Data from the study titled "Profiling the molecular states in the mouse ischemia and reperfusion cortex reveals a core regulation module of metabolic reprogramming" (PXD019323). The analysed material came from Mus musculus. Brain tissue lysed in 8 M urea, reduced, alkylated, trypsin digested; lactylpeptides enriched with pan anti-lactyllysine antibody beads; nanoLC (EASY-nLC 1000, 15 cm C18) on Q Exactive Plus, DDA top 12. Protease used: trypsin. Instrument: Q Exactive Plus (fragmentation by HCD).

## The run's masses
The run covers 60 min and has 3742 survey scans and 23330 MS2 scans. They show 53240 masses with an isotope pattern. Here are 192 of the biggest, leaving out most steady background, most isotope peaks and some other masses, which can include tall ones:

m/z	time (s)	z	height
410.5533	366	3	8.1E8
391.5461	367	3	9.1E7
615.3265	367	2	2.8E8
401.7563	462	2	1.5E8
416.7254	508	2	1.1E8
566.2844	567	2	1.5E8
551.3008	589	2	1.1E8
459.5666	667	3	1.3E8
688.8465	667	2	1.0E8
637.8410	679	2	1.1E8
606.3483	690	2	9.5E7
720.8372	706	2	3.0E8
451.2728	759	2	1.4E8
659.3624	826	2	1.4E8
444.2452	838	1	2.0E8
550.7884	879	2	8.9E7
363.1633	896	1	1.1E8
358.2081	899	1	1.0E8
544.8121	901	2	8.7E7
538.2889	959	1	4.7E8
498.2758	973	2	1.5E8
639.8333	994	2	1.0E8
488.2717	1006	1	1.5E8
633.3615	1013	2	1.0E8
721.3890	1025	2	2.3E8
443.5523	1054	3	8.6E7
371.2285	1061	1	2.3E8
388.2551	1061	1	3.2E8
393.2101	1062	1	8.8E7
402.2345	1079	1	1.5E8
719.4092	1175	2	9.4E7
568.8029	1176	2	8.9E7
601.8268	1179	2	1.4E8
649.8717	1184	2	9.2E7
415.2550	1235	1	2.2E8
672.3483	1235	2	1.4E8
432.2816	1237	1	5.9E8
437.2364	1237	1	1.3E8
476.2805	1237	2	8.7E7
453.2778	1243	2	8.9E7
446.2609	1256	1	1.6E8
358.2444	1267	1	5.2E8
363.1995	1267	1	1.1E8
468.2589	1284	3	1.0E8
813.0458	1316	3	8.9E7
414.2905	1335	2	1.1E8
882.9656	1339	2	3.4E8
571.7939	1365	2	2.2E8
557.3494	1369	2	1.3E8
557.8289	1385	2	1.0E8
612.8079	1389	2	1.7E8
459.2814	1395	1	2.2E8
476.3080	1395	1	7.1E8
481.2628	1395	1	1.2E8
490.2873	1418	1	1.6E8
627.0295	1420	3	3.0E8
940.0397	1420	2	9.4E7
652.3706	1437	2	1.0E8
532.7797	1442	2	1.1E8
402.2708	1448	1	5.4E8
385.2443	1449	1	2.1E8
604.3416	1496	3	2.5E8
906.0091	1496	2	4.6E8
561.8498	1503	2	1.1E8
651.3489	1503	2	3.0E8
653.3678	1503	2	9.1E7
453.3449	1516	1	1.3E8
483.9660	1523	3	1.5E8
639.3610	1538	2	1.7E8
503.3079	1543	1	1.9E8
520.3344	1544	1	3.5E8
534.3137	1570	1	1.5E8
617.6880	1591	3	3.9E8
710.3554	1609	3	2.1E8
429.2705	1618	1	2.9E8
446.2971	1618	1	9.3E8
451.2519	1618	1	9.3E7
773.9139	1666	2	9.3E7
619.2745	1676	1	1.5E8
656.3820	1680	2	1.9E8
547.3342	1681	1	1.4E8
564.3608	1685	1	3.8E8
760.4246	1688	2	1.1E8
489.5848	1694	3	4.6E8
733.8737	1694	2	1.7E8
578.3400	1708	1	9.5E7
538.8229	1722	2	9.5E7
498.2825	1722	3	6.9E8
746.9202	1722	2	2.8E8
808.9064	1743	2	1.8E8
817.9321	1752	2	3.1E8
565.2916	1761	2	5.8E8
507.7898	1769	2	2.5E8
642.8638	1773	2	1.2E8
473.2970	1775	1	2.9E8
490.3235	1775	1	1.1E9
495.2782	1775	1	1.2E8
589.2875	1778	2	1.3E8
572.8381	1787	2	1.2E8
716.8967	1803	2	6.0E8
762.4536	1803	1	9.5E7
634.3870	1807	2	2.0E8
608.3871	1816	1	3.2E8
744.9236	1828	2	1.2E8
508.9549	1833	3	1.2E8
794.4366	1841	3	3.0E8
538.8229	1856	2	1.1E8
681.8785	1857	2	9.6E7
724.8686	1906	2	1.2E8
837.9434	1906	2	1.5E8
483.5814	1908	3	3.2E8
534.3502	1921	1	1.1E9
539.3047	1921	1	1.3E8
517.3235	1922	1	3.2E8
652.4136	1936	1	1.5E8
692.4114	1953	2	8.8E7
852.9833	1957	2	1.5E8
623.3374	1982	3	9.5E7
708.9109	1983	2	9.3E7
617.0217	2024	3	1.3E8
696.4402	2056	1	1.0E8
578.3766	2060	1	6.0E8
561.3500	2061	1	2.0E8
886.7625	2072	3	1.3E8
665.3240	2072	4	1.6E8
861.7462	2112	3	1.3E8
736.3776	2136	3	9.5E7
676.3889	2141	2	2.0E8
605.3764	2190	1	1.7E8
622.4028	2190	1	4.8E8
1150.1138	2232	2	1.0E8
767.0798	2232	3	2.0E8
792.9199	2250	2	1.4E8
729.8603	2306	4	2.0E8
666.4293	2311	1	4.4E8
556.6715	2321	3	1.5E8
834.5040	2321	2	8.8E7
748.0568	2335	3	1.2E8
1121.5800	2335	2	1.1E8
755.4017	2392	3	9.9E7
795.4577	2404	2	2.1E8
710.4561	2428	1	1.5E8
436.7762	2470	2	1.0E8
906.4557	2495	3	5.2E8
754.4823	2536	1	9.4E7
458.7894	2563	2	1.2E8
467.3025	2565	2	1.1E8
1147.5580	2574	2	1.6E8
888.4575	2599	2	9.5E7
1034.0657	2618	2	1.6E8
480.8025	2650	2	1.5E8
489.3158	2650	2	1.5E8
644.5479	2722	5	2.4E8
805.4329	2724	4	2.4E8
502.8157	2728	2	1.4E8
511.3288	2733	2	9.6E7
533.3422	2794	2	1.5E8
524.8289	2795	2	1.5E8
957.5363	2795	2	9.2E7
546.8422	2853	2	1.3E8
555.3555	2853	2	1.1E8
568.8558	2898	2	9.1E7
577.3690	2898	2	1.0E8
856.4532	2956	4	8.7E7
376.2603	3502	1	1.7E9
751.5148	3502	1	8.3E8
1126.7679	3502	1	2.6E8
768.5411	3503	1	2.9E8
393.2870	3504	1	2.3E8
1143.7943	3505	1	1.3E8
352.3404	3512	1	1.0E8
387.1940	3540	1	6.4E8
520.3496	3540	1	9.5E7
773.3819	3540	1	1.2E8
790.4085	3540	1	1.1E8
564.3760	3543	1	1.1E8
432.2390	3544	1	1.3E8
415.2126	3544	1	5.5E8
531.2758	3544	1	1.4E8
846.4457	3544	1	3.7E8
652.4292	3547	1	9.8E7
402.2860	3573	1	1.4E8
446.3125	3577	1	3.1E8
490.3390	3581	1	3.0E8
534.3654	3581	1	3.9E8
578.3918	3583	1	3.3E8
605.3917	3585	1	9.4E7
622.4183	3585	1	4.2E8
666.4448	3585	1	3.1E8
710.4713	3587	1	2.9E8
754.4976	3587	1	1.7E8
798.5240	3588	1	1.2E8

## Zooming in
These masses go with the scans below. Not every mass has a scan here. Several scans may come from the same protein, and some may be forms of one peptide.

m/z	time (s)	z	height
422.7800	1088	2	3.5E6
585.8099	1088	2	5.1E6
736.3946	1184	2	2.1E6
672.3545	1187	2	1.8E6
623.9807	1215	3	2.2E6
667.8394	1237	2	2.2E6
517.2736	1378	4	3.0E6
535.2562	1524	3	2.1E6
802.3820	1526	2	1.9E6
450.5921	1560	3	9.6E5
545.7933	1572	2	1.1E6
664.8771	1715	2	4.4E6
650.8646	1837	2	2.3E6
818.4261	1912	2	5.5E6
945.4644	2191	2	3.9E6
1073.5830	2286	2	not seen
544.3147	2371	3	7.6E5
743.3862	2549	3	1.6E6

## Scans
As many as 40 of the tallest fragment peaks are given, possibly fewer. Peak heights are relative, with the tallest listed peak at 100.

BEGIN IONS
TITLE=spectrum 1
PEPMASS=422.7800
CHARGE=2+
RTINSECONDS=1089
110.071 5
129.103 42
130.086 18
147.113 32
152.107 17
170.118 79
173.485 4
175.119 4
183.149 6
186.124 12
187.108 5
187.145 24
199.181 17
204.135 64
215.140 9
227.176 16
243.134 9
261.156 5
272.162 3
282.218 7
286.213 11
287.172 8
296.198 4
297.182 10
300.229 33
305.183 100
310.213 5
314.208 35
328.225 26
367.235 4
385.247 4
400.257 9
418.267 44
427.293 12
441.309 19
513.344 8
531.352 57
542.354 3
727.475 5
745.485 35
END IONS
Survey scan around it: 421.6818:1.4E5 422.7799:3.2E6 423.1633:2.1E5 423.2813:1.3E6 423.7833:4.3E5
Proposed peptides:
* VK[hydroxyisobutyryl]LLTGK: 0.90
Ion assignments: {"y3": 305.183, "y2": 204.135, "y5": 531.352, "y4": 418.267, "y1-H2O": 129.103, "y6": 745.485, "b2": 314.208, "internal K[hydroxyisobutyryl]L-CO": 300.229, "y1": 147.113, "internal K[hydroxyisobutyryl]L": 328.225, "internal LT-CO": 187.145, "internal K[hydroxyisobutyryl]LL": 441.309, "y1-NH3": 130.086, "internal LL-CO": 199.181, "internal LL": 227.176, "b3": 427.293, "y2-H2O": 186.124, "a2": 286.213, "b2-NH3": 297.182, "internal LT": 215.140, "y4-H2O": 400.257, "y3-H2O": 287.172, "y5-H2O": 513.344, "y6-H2O": 727.475, "y2-NH3": 187.108, "b2-H2O": 296.198, "internal LLTG": 385.247, "internal K[hydroxyisobutyryl]LLT": 542.354, "internal LTG": 272.162}

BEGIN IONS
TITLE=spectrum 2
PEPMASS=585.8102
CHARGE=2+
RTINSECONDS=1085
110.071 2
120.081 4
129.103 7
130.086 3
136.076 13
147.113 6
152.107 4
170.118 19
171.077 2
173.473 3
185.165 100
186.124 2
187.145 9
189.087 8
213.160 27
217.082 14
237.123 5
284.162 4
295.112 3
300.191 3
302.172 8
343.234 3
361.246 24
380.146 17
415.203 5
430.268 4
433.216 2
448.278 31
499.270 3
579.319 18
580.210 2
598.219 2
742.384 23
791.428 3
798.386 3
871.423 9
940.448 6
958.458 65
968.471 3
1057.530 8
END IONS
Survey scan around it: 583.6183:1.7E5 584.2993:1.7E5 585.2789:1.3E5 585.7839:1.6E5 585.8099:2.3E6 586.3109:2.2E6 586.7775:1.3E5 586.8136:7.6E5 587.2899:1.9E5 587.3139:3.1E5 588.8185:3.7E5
Proposed peptides:
* LVSEYMSK[hydroxyisobutyryl]K: 0.90
Ion assignments: {"a2": 185.165, "y7": 958.458, "y3": 448.278, "b2": 213.160, "y2": 361.246, "y5": 742.384, "y4": 579.319, "internal SEY": 380.146, "internal SE": 217.082, "immonium Y": 136.076, "y6": 871.423, "y8": 1057.530, "internal SK[hydroxyisobutyryl]": 302.172, "internal SE-CO": 189.087, "y1-H2O": 129.103, "y1": 147.113, "y7-H2O": 940.448, "internal MSK[hydroxyisobutyryl]-H2O": 415.203, "y3-H2O": 430.268, "internal SK[hydroxyisobutyryl]-H2O": 284.162, "y2-H2O": 343.234, "y1-NH3": 130.086, "b3": 300.191, "internal YM": 295.112, "internal MSK[hydroxyisobutyryl]": 433.216}

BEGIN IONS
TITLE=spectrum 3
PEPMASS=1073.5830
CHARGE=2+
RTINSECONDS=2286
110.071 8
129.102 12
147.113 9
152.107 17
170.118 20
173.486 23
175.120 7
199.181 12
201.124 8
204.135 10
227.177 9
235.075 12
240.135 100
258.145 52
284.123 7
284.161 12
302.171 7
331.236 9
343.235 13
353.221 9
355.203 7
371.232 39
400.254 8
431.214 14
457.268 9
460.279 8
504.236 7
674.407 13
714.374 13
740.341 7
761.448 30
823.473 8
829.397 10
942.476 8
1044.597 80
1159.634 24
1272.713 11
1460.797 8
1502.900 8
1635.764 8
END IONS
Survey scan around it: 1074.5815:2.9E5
Proposed peptides:
* GSLLIDSSTIDPSVSK[hydroxyisobutyryl]ELAK: 0.90
Ion assignments: {"b3-H2O": 240.135, "y9": 1044.597, "b3": 258.145, "b4": 371.232, "y6": 761.448, "y10": 1159.634, "internal SK[hydroxyisobutyryl]E": 431.214, "a4": 343.235, "y5": 674.407, "internal PSVSK[hydroxyisobutyryl]E": 714.374, "y1-H2O": 129.102, "internal LL-CO": 199.181, "internal PSV": 284.161, "y11": 1272.713, "y3": 331.236, "b4-H2O": 353.221, "y1": 147.113, "internal K[hydroxyisobutyryl]EL": 457.268, "internal LL": 227.177, "y4": 460.279, "y2-NH3": 201.124, "y13": 1460.797, "internal SK[hydroxyisobutyryl]": 302.171}

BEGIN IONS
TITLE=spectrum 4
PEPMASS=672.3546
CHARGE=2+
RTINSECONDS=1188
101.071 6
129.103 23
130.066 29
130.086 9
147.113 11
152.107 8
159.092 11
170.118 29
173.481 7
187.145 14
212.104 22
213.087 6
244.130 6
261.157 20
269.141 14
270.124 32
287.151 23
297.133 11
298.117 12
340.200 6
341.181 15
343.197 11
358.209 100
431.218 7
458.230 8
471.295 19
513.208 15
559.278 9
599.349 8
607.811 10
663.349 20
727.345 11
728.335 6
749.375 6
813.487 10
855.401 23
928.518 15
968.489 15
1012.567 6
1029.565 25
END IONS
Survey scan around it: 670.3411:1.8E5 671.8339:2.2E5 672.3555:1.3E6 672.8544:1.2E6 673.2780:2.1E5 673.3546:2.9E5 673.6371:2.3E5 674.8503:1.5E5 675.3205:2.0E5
Proposed peptides:
* QWTDK[hydroxyisobutyryl]QLPNK: 0.90
Ion assignments: {"y3": 358.209, "y8": 1029.565, "y1-H2O": 129.103, "b6-H2O": 855.401, "a2": 287.151, "internal PN": 212.104, "y2": 261.157, "precursor-H2O 2+": 663.349, "y4": 471.295, "y3-NH3": 341.181, "y7": 928.518, "b7-H2O": 968.489, "b4-H2O": 513.208, "b2-NH3": 298.117, "immonium W": 159.092, "b5-H2O": 727.345, "internal K[hydroxyisobutyryl]Q": 343.197, "b2-H2O": 297.133, "y1": 147.113, "y6": 813.487, "internal TDK[hydroxyisobutyryl]Q": 559.278, "y1-NH3": 130.086, "y5": 599.349, "internal DK[hydroxyisobutyryl]Q": 458.230, "internal TDK[hydroxyisobutyryl]": 431.218, "a1": 101.071, "y2-NH3": 244.130, "y3-H2O": 340.200, "b5-NH3": 728.335}

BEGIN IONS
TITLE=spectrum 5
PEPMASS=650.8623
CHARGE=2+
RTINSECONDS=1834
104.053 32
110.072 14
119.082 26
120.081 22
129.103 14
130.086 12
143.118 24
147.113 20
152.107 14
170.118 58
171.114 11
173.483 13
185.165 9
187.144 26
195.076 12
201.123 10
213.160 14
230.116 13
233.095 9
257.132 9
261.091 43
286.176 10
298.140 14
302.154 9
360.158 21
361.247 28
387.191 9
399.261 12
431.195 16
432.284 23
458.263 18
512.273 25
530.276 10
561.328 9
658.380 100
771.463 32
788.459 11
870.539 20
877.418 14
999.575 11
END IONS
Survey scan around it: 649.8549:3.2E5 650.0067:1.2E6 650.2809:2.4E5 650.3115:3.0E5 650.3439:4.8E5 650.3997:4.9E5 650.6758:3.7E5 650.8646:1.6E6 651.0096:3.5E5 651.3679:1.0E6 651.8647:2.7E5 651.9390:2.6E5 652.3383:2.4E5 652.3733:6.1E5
Proposed peptides:
* GLMEVLPEAK[hydroxyisobutyryl]K: 0.90
Ion assignments: {"y5": 658.380, "internal ME": 261.091, "immonium M": 104.053, "y6": 771.463, "y2": 361.247, "internal PEAK[hydroxyisobutyryl]": 512.273, "a2": 143.118, "y3": 432.284, "internal MEV": 360.158, "y1": 147.113, "y7": 870.539, "b4": 431.195, "y1-H2O": 129.103, "internal PEA": 298.140, "internal VL": 213.160, "y1-NH3": 130.086, "b2": 171.114, "y8": 999.575, "internal AK[hydroxyisobutyryl]": 286.176, "b3": 302.154, "internal VL-CO": 185.165, "internal ME-CO": 233.095, "y4": 561.328}

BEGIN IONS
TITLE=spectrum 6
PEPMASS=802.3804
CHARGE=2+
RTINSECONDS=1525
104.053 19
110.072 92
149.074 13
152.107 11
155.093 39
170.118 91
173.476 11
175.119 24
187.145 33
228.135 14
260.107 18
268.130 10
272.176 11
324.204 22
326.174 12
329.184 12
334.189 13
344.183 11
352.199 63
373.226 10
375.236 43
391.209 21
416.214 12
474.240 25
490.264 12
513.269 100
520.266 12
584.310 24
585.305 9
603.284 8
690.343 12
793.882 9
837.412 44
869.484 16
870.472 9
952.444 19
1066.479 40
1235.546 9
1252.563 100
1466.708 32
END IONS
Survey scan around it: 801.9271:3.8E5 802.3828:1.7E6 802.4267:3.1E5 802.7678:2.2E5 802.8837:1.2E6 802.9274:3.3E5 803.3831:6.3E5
Proposed peptides:
* HK[hydroxyisobutyryl]WNDFAEDSLR: 0.90
Ion assignments: {"y10": 1252.563, "immonium H": 110.072, "b2": 352.199, "y7": 837.412, "y3": 375.236, "y9": 1066.479, "y11": 1466.708, "y1": 175.119, "a2": 324.204, "y8": 952.444, "b2-H2O": 334.189, "y6": 690.343, "y4": 490.264, "b3-H2O": 520.266, "y10-NH3": 1235.546}

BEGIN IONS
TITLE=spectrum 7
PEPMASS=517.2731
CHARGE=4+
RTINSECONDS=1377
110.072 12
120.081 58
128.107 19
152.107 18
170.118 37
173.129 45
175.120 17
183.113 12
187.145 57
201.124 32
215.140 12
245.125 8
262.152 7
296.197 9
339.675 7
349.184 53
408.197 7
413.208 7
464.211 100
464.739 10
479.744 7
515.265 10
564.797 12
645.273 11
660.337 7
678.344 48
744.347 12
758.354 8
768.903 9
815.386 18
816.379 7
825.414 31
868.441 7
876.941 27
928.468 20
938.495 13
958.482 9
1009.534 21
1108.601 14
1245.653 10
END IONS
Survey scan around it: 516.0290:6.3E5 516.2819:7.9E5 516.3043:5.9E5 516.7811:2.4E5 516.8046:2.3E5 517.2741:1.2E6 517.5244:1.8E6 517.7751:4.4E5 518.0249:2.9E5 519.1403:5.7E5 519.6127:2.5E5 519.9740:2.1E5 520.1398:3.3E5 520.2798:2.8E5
Proposed peptides:
* VTLSEGPHHVALFK[hydroxyisobutyryl]DSSR: 0.90
Ion assignments: {"y4": 464.211, "immonium F": 120.081, "internal TL-CO": 187.145, "y3": 349.184, "y5": 678.344, "a2": 173.129, "b2": 201.124, "y6": 825.414, "y15 2+": 876.941, "y8": 1009.534, "y1": 175.120, "y9": 1108.601, "y7": 938.495, "b2-H2O": 183.113, "internal TL": 215.140, "b11 2+": 564.797, "immonium H": 110.072, "y10": 1245.653, "b3-H2O": 296.197, "y13 2+": 768.903, "b9": 958.482, "y2-NH3": 245.125, "y5-H2O": 660.337, "y6 2+": 413.208, "b9 2+": 479.744, "y5 2+": 339.675, "y2": 262.152}

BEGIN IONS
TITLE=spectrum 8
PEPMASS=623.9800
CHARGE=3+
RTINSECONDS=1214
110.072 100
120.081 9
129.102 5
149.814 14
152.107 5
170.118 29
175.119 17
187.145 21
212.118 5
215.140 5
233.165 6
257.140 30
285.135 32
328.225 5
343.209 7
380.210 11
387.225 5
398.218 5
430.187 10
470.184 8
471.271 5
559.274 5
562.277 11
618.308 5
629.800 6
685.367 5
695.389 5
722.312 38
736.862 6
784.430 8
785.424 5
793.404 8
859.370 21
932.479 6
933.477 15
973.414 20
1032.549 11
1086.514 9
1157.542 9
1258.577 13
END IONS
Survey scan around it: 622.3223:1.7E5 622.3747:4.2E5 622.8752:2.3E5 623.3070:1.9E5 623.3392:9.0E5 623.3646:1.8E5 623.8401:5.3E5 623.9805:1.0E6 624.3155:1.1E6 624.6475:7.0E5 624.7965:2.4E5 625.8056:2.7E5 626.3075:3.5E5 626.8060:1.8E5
Proposed peptides:
* HFLK[hydroxyisobutyryl]TALNHC[Carbamidomethyl]NLC[Carbamidomethyl]R: 0.90
Ion assignments: {"immonium H": 110.072, "y5": 722.312, "b2": 285.135, "a2": 257.140, "y6": 859.370, "y7": 973.414, "y1": 175.119, "y10": 1258.577, "b3-H2O": 380.210, "y4": 562.277, "y6 2+": 430.187, "immonium F": 120.081, "y8": 1086.514, "y9": 1157.542, "b6": 784.430, "y12 2+": 793.404, "y11 2+": 736.862, "y10 2+": 629.800, "b3": 398.218, "b5-H2O": 695.389, "precursor-NH3 3+": 618.308, "internal LK[hydroxyisobutyryl]": 328.225, "internal K[hydroxyisobutyryl]TA": 387.225}

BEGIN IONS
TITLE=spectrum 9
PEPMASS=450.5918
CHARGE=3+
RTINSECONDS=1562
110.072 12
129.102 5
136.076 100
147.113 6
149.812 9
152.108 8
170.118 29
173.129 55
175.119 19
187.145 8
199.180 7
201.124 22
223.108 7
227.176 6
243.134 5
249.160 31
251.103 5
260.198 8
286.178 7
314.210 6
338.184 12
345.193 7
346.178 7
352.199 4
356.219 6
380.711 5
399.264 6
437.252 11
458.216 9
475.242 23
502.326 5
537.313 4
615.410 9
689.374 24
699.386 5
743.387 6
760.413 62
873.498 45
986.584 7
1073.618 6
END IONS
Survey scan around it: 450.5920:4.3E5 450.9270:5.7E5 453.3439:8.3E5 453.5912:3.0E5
Proposed peptides:
* LYSLLAK[hydroxyisobutyryl]HYR: 0.90
Ion assignments: {"immonium Y": 136.076, "y5": 760.413, "internal SL-CO": 173.129, "y6": 873.498, "a2": 249.160, "y4": 689.374, "y3": 475.242, "internal SL": 201.124, "y1": 175.119, "immonium H": 110.072, "y2": 338.184, "y6 2+": 437.252, "y3-NH3": 458.216, "y4 2+": 345.193, "b3-H2O": 346.178, "y7": 986.584, "internal AK[hydroxyisobutyryl]": 286.178, "internal LL-CO": 199.180, "internal YS-CO": 223.108, "internal LAK[hydroxyisobutyryl]": 399.264, "y8": 1073.618, "internal SLL": 314.210, "internal LL": 227.176, "y5-NH3": 743.387, "y5 2+": 380.711, "internal YS": 251.103, "internal K[hydroxyisobutyryl]H": 352.199, "y8 2+": 537.313}

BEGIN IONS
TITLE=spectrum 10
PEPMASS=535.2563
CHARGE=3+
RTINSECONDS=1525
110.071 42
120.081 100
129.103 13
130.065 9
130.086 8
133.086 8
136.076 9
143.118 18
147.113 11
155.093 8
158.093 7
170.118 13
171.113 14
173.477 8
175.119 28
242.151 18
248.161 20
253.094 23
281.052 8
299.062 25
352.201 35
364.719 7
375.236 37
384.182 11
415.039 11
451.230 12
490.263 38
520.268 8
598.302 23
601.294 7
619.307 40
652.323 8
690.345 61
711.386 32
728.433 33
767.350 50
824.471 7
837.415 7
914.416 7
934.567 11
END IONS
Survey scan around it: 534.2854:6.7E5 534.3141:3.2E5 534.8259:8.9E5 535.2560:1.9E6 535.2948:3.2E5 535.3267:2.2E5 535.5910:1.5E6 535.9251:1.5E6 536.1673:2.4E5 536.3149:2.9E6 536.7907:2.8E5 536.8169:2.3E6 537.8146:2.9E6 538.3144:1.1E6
The same neutral mass as scan 6, in a different charge state and at about the same time. Shared peaks include that scan's b2, y1, y3, y4, y6 and y7.
Proposed peptides:
* HK[hydroxyisobutyryl]WNDFAEDSLR: 0.90
Ion assignments: {"immonium F": 120.081, "y6": 690.345, "b5": 767.350, "immonium H": 110.071, "y5": 619.307, "y4": 490.263, "y3": 375.236, "b2": 352.201, "y1": 175.119, "b5 2+": 384.182, "b4": 652.323, "b3-H2O": 520.268, "y5-H2O": 601.294, "y7": 837.415, "b6": 914.416, "y1-NH3": 158.093}

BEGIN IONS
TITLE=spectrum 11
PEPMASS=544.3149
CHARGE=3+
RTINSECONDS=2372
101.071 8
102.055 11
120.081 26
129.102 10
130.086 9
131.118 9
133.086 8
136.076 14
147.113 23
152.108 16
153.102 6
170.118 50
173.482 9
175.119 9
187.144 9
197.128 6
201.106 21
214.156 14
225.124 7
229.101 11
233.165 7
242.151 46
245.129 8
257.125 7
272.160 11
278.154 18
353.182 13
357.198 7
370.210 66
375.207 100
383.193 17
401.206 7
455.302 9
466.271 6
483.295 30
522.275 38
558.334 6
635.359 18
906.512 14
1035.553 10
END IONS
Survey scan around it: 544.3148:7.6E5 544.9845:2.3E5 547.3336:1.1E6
Proposed peptides:
* IQQIIEGK[hydroxyisobutyryl]LFPMK: 0.90
Ion assignments: {"y3": 375.207, "b3": 370.210, "b2": 242.151, "y4": 522.275, "b4": 483.295, "immonium F": 120.081, "y1": 147.113, "internal PM-CO": 201.106, "y5": 635.359, "y2": 278.154, "internal EGK[hydroxyisobutyryl]-H2O": 383.193, "a2": 214.156, "y7": 906.512, "b3-NH3": 353.182, "internal GK[hydroxyisobutyryl]": 272.160, "immonium E": 102.055, "internal PM": 229.101, "y8": 1035.553, "y1-H2O": 129.102, "a4": 455.302, "y1-NH3": 130.086, "internal FP": 245.129, "immonium Q": 101.071, "b2-NH3": 225.124, "internal EGK[hydroxyisobutyryl]": 401.206, "y3-H2O": 357.198, "internal QQ": 257.125, "b4-NH3": 466.271}

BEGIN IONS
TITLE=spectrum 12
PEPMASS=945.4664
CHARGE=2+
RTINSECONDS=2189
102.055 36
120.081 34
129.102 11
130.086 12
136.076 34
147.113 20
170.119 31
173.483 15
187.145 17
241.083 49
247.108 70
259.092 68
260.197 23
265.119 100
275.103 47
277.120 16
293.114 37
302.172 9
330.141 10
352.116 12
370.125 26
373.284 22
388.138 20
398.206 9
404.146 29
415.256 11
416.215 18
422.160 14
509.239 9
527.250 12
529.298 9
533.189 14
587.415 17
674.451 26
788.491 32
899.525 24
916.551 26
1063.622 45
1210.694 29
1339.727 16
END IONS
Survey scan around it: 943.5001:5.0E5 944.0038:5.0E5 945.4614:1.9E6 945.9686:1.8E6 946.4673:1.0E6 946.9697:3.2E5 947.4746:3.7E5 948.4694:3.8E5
Proposed peptides:
* EYEEEFFQNSK[hydroxyisobutyryl]LLK: 0.90
Ion assignments: {"a2": 265.119, "internal EE": 259.092, "internal EE-H2O": 241.083, "b2-H2O": 275.103, "y8": 1063.622, "b2": 293.114, "a1": 102.055, "immonium Y": 136.076, "immonium F": 120.081, "y6": 788.491, "b3-H2O": 404.146, "y9": 1210.694, "internal EEE-H2O": 370.125, "y5": 674.451, "y7": 916.551, "y7-NH3": 899.525, "y2": 260.197, "y3": 373.284, "y1": 147.113, "internal EEE": 388.138, "internal NSK[hydroxyisobutyryl]": 416.215, "y4": 587.415, "internal EF": 277.120, "y10": 1339.727, "b4-H2O": 533.189, "b3": 422.160, "y1-NH3": 130.086, "internal SK[hydroxyisobutyryl]L": 415.256, "y1-H2O": 129.102, "internal QNS": 330.141, "internal NSK[hydroxyisobutyryl]L": 529.298, "internal SK[hydroxyisobutyryl]": 302.172, "internal NSK[hydroxyisobutyryl]-H2O": 398.206}

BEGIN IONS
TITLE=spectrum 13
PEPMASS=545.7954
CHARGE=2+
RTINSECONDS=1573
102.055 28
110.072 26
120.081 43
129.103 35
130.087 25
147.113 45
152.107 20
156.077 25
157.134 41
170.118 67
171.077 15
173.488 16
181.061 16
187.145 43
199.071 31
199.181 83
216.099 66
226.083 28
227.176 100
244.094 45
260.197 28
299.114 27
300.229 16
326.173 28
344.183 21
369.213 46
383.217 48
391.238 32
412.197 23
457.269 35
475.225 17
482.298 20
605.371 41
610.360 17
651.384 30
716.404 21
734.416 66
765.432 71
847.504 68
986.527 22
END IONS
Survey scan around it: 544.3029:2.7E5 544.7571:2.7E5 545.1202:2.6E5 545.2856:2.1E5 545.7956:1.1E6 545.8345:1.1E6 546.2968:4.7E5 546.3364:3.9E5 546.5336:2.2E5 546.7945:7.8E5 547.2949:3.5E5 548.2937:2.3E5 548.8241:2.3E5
Proposed peptides:
* NELEK[hydroxyisobutyryl]MLK: 0.90
Ion assignments: {"y6": 847.504, "a2": 216.099, "y5": 734.416, "b2": 244.094, "y1": 147.113, "y4": 605.371, "y1-H2O": 129.103, "internal LEK[hydroxyisobutyryl]": 457.269, "y3": 391.238, "y2": 260.197, "b2-H2O": 226.083, "immonium E": 102.055, "y1-NH3": 130.087, "y5-H2O": 716.404, "internal EK[hydroxyisobutyryl]M": 475.225}

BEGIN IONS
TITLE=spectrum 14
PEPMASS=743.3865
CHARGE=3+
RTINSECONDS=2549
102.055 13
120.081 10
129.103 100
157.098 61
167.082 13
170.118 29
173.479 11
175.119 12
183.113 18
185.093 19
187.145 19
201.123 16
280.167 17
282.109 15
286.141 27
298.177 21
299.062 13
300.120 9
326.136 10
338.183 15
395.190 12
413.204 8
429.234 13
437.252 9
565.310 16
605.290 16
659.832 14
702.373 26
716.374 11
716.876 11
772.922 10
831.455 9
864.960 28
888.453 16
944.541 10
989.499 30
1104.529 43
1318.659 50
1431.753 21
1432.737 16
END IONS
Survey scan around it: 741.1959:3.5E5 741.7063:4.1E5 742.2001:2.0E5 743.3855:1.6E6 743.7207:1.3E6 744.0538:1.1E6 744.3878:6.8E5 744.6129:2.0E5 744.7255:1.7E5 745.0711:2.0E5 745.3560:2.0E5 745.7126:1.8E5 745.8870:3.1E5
Proposed peptides:
* GVEVDPSLIK[hydroxyisobutyryl]DTWHQVYR: 0.90
Ion assignments: {"a2": 129.103, "b2": 157.098, "y9": 1318.659, "y8": 1104.529, "y7": 989.499, "y13 2+": 864.960, "b3": 286.141, "y5": 702.373, "internal PSL": 298.177, "y10": 1431.753, "internal PS": 185.093, "internal SL-H2O": 183.113, "internal PSL-H2O": 280.167, "internal SL": 201.123, "y4": 565.310, "y6": 888.453, "y2": 338.183, "internal DPS-H2O": 282.109, "y9 2+": 659.832, "immonium E": 102.055, "internal PS-H2O": 167.082, "y1": 175.119, "y10 2+ 13C": 716.876, "y10 2+": 716.374, "y11 2+": 772.922, "internal DPS": 300.120, "y3": 437.252, "internal DPSL": 413.204}

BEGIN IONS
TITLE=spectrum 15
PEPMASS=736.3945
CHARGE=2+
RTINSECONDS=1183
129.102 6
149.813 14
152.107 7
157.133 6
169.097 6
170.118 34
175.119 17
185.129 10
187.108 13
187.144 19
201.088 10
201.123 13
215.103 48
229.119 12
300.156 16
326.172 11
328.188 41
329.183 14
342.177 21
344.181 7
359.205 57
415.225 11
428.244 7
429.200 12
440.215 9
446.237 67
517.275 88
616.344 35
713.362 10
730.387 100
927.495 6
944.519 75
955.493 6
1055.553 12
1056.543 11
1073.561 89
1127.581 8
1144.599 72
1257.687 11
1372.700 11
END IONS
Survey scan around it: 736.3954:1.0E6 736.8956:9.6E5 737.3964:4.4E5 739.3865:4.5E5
Proposed peptides:
* VDLAEK[hydroxyisobutyryl]NVASPSR: 0.90
Ion assignments: {"y7": 730.387, "y9": 1073.561, "y5": 517.275, "y8": 944.519, "y10": 1144.599, "y4": 446.237, "y3": 359.205, "b2": 215.103, "b3": 328.188, "y6": 616.344, "y3-NH3": 342.177, "y1": 175.119, "internal DLA": 300.156, "internal K[hydroxyisobutyryl]N": 329.183, "a2": 187.108, "internal DL-CO": 201.123, "internal DLAE": 429.200, "internal DL": 229.119, "y9-H2O": 1055.553, "internal EK[hydroxyisobutyryl]-H2O": 326.172, "y12": 1372.700, "y9-NH3": 1056.543, "y11": 1257.687, "internal AE": 201.088, "y7-NH3": 713.362, "internal LA": 185.129, "y10-NH3": 1127.581, "internal EK[hydroxyisobutyryl]": 344.181, "internal LA-CO": 157.133, "y8-NH3": 927.495}

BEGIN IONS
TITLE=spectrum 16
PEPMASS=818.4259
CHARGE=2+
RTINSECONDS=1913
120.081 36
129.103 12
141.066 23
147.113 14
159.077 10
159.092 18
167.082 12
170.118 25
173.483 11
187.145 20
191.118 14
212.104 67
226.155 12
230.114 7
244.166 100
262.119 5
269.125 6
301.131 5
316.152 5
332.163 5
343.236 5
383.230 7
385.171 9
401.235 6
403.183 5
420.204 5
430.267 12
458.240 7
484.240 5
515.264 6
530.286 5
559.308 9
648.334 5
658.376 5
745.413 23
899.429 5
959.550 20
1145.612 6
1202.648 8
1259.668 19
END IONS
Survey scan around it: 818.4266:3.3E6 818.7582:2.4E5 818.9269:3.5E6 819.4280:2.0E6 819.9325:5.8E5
Proposed peptides:
* GTAFGGWK[hydroxyisobutyryl]SVESVPK: 0.90
Ion assignments: {"y2": 244.166, "b3-H2O": 212.104, "immonium F": 120.081, "b2-H2O": 141.066, "y7": 745.413, "y8": 959.550, "y11": 1259.668, "immonium W": 159.092, "y1": 147.113, "y2-H2O": 226.155, "y1-H2O": 129.103, "y4": 430.267, "b2": 159.077, "y5": 559.308, "y10": 1202.648, "internal GWK[hydroxyisobutyryl]": 458.240, "b3": 230.114, "internal GGWK[hydroxyisobutyryl]": 515.264, "y9": 1145.612, "y6": 658.376, "y3": 343.236, "internal FGG": 262.119, "internal SVE": 316.152, "internal K[hydroxyisobutyryl]SVE": 530.286, "internal GGW": 301.131, "internal SVES": 403.183}

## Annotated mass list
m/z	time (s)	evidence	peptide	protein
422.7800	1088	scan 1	VK[hydroxyisobutyryl]LLTGK	Opa1
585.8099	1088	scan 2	LVSEYMSK[hydroxyisobutyryl]K	Adh5
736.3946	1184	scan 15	VDLAEK[hydroxyisobutyryl]NVASPSR	Opa1
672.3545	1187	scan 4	QWTDK[hydroxyisobutyryl]QLPNK	Opa1
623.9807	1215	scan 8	HFLK[hydroxyisobutyryl]TALNHC[Carbamidomethyl]NLC[Carbamidomethyl]R	Opa1
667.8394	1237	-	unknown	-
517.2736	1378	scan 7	VTLSEGPHHVALFK[hydroxyisobutyryl]DSSR	Opa1
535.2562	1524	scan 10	HK[hydroxyisobutyryl]WNDFAEDSLR	Opa1
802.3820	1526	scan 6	HK[hydroxyisobutyryl]WNDFAEDSLR	Opa1
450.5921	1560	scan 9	LYSLLAK[hydroxyisobutyryl]HYR	Adprh
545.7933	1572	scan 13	NELEK[hydroxyisobutyryl]MLK	Opa1
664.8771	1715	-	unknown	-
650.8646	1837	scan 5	GLMEVLPEAK[hydroxyisobutyryl]K	Adprh
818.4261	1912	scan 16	GTAFGGWK[hydroxyisobutyryl]SVESVPK	Adh5
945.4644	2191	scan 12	EYEEEFFQNSK[hydroxyisobutyryl]LLK	Opa1
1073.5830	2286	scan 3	GSLLIDSSTIDPSVSK[hydroxyisobutyryl]ELAK	Hibadh
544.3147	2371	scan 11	IQQIIEGK[hydroxyisobutyryl]LFPMK	Opa1
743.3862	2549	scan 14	GVEVDPSLIK[hydroxyisobutyryl]DTWHQVYR	Opa1

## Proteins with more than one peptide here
- Scans 1, 4, 6, 7, 8, 10, 11, 12, 13, 14 and 15: 10 peptides of Dynamin-like GTPase OPA1, mitochondrial (Opa1, P58281). These scans cover residues 329-346, 469-494, 517-530, 659-668, 712-723, 793-800, 825-842, 844-857 and 925-931 of its 960 residues.
- Scans 2 and 16: 2 peptides of Alcohol dehydrogenase class-3 (Adh5, P28474). These scans cover residues 316-339 of its 374 residues.
- Scans 5 and 9: 2 peptides of ADP-ribosylhydrolase ARH1 (Adprh, P54923). These scans cover residues 84-93 and 199-209 of its 362 residues.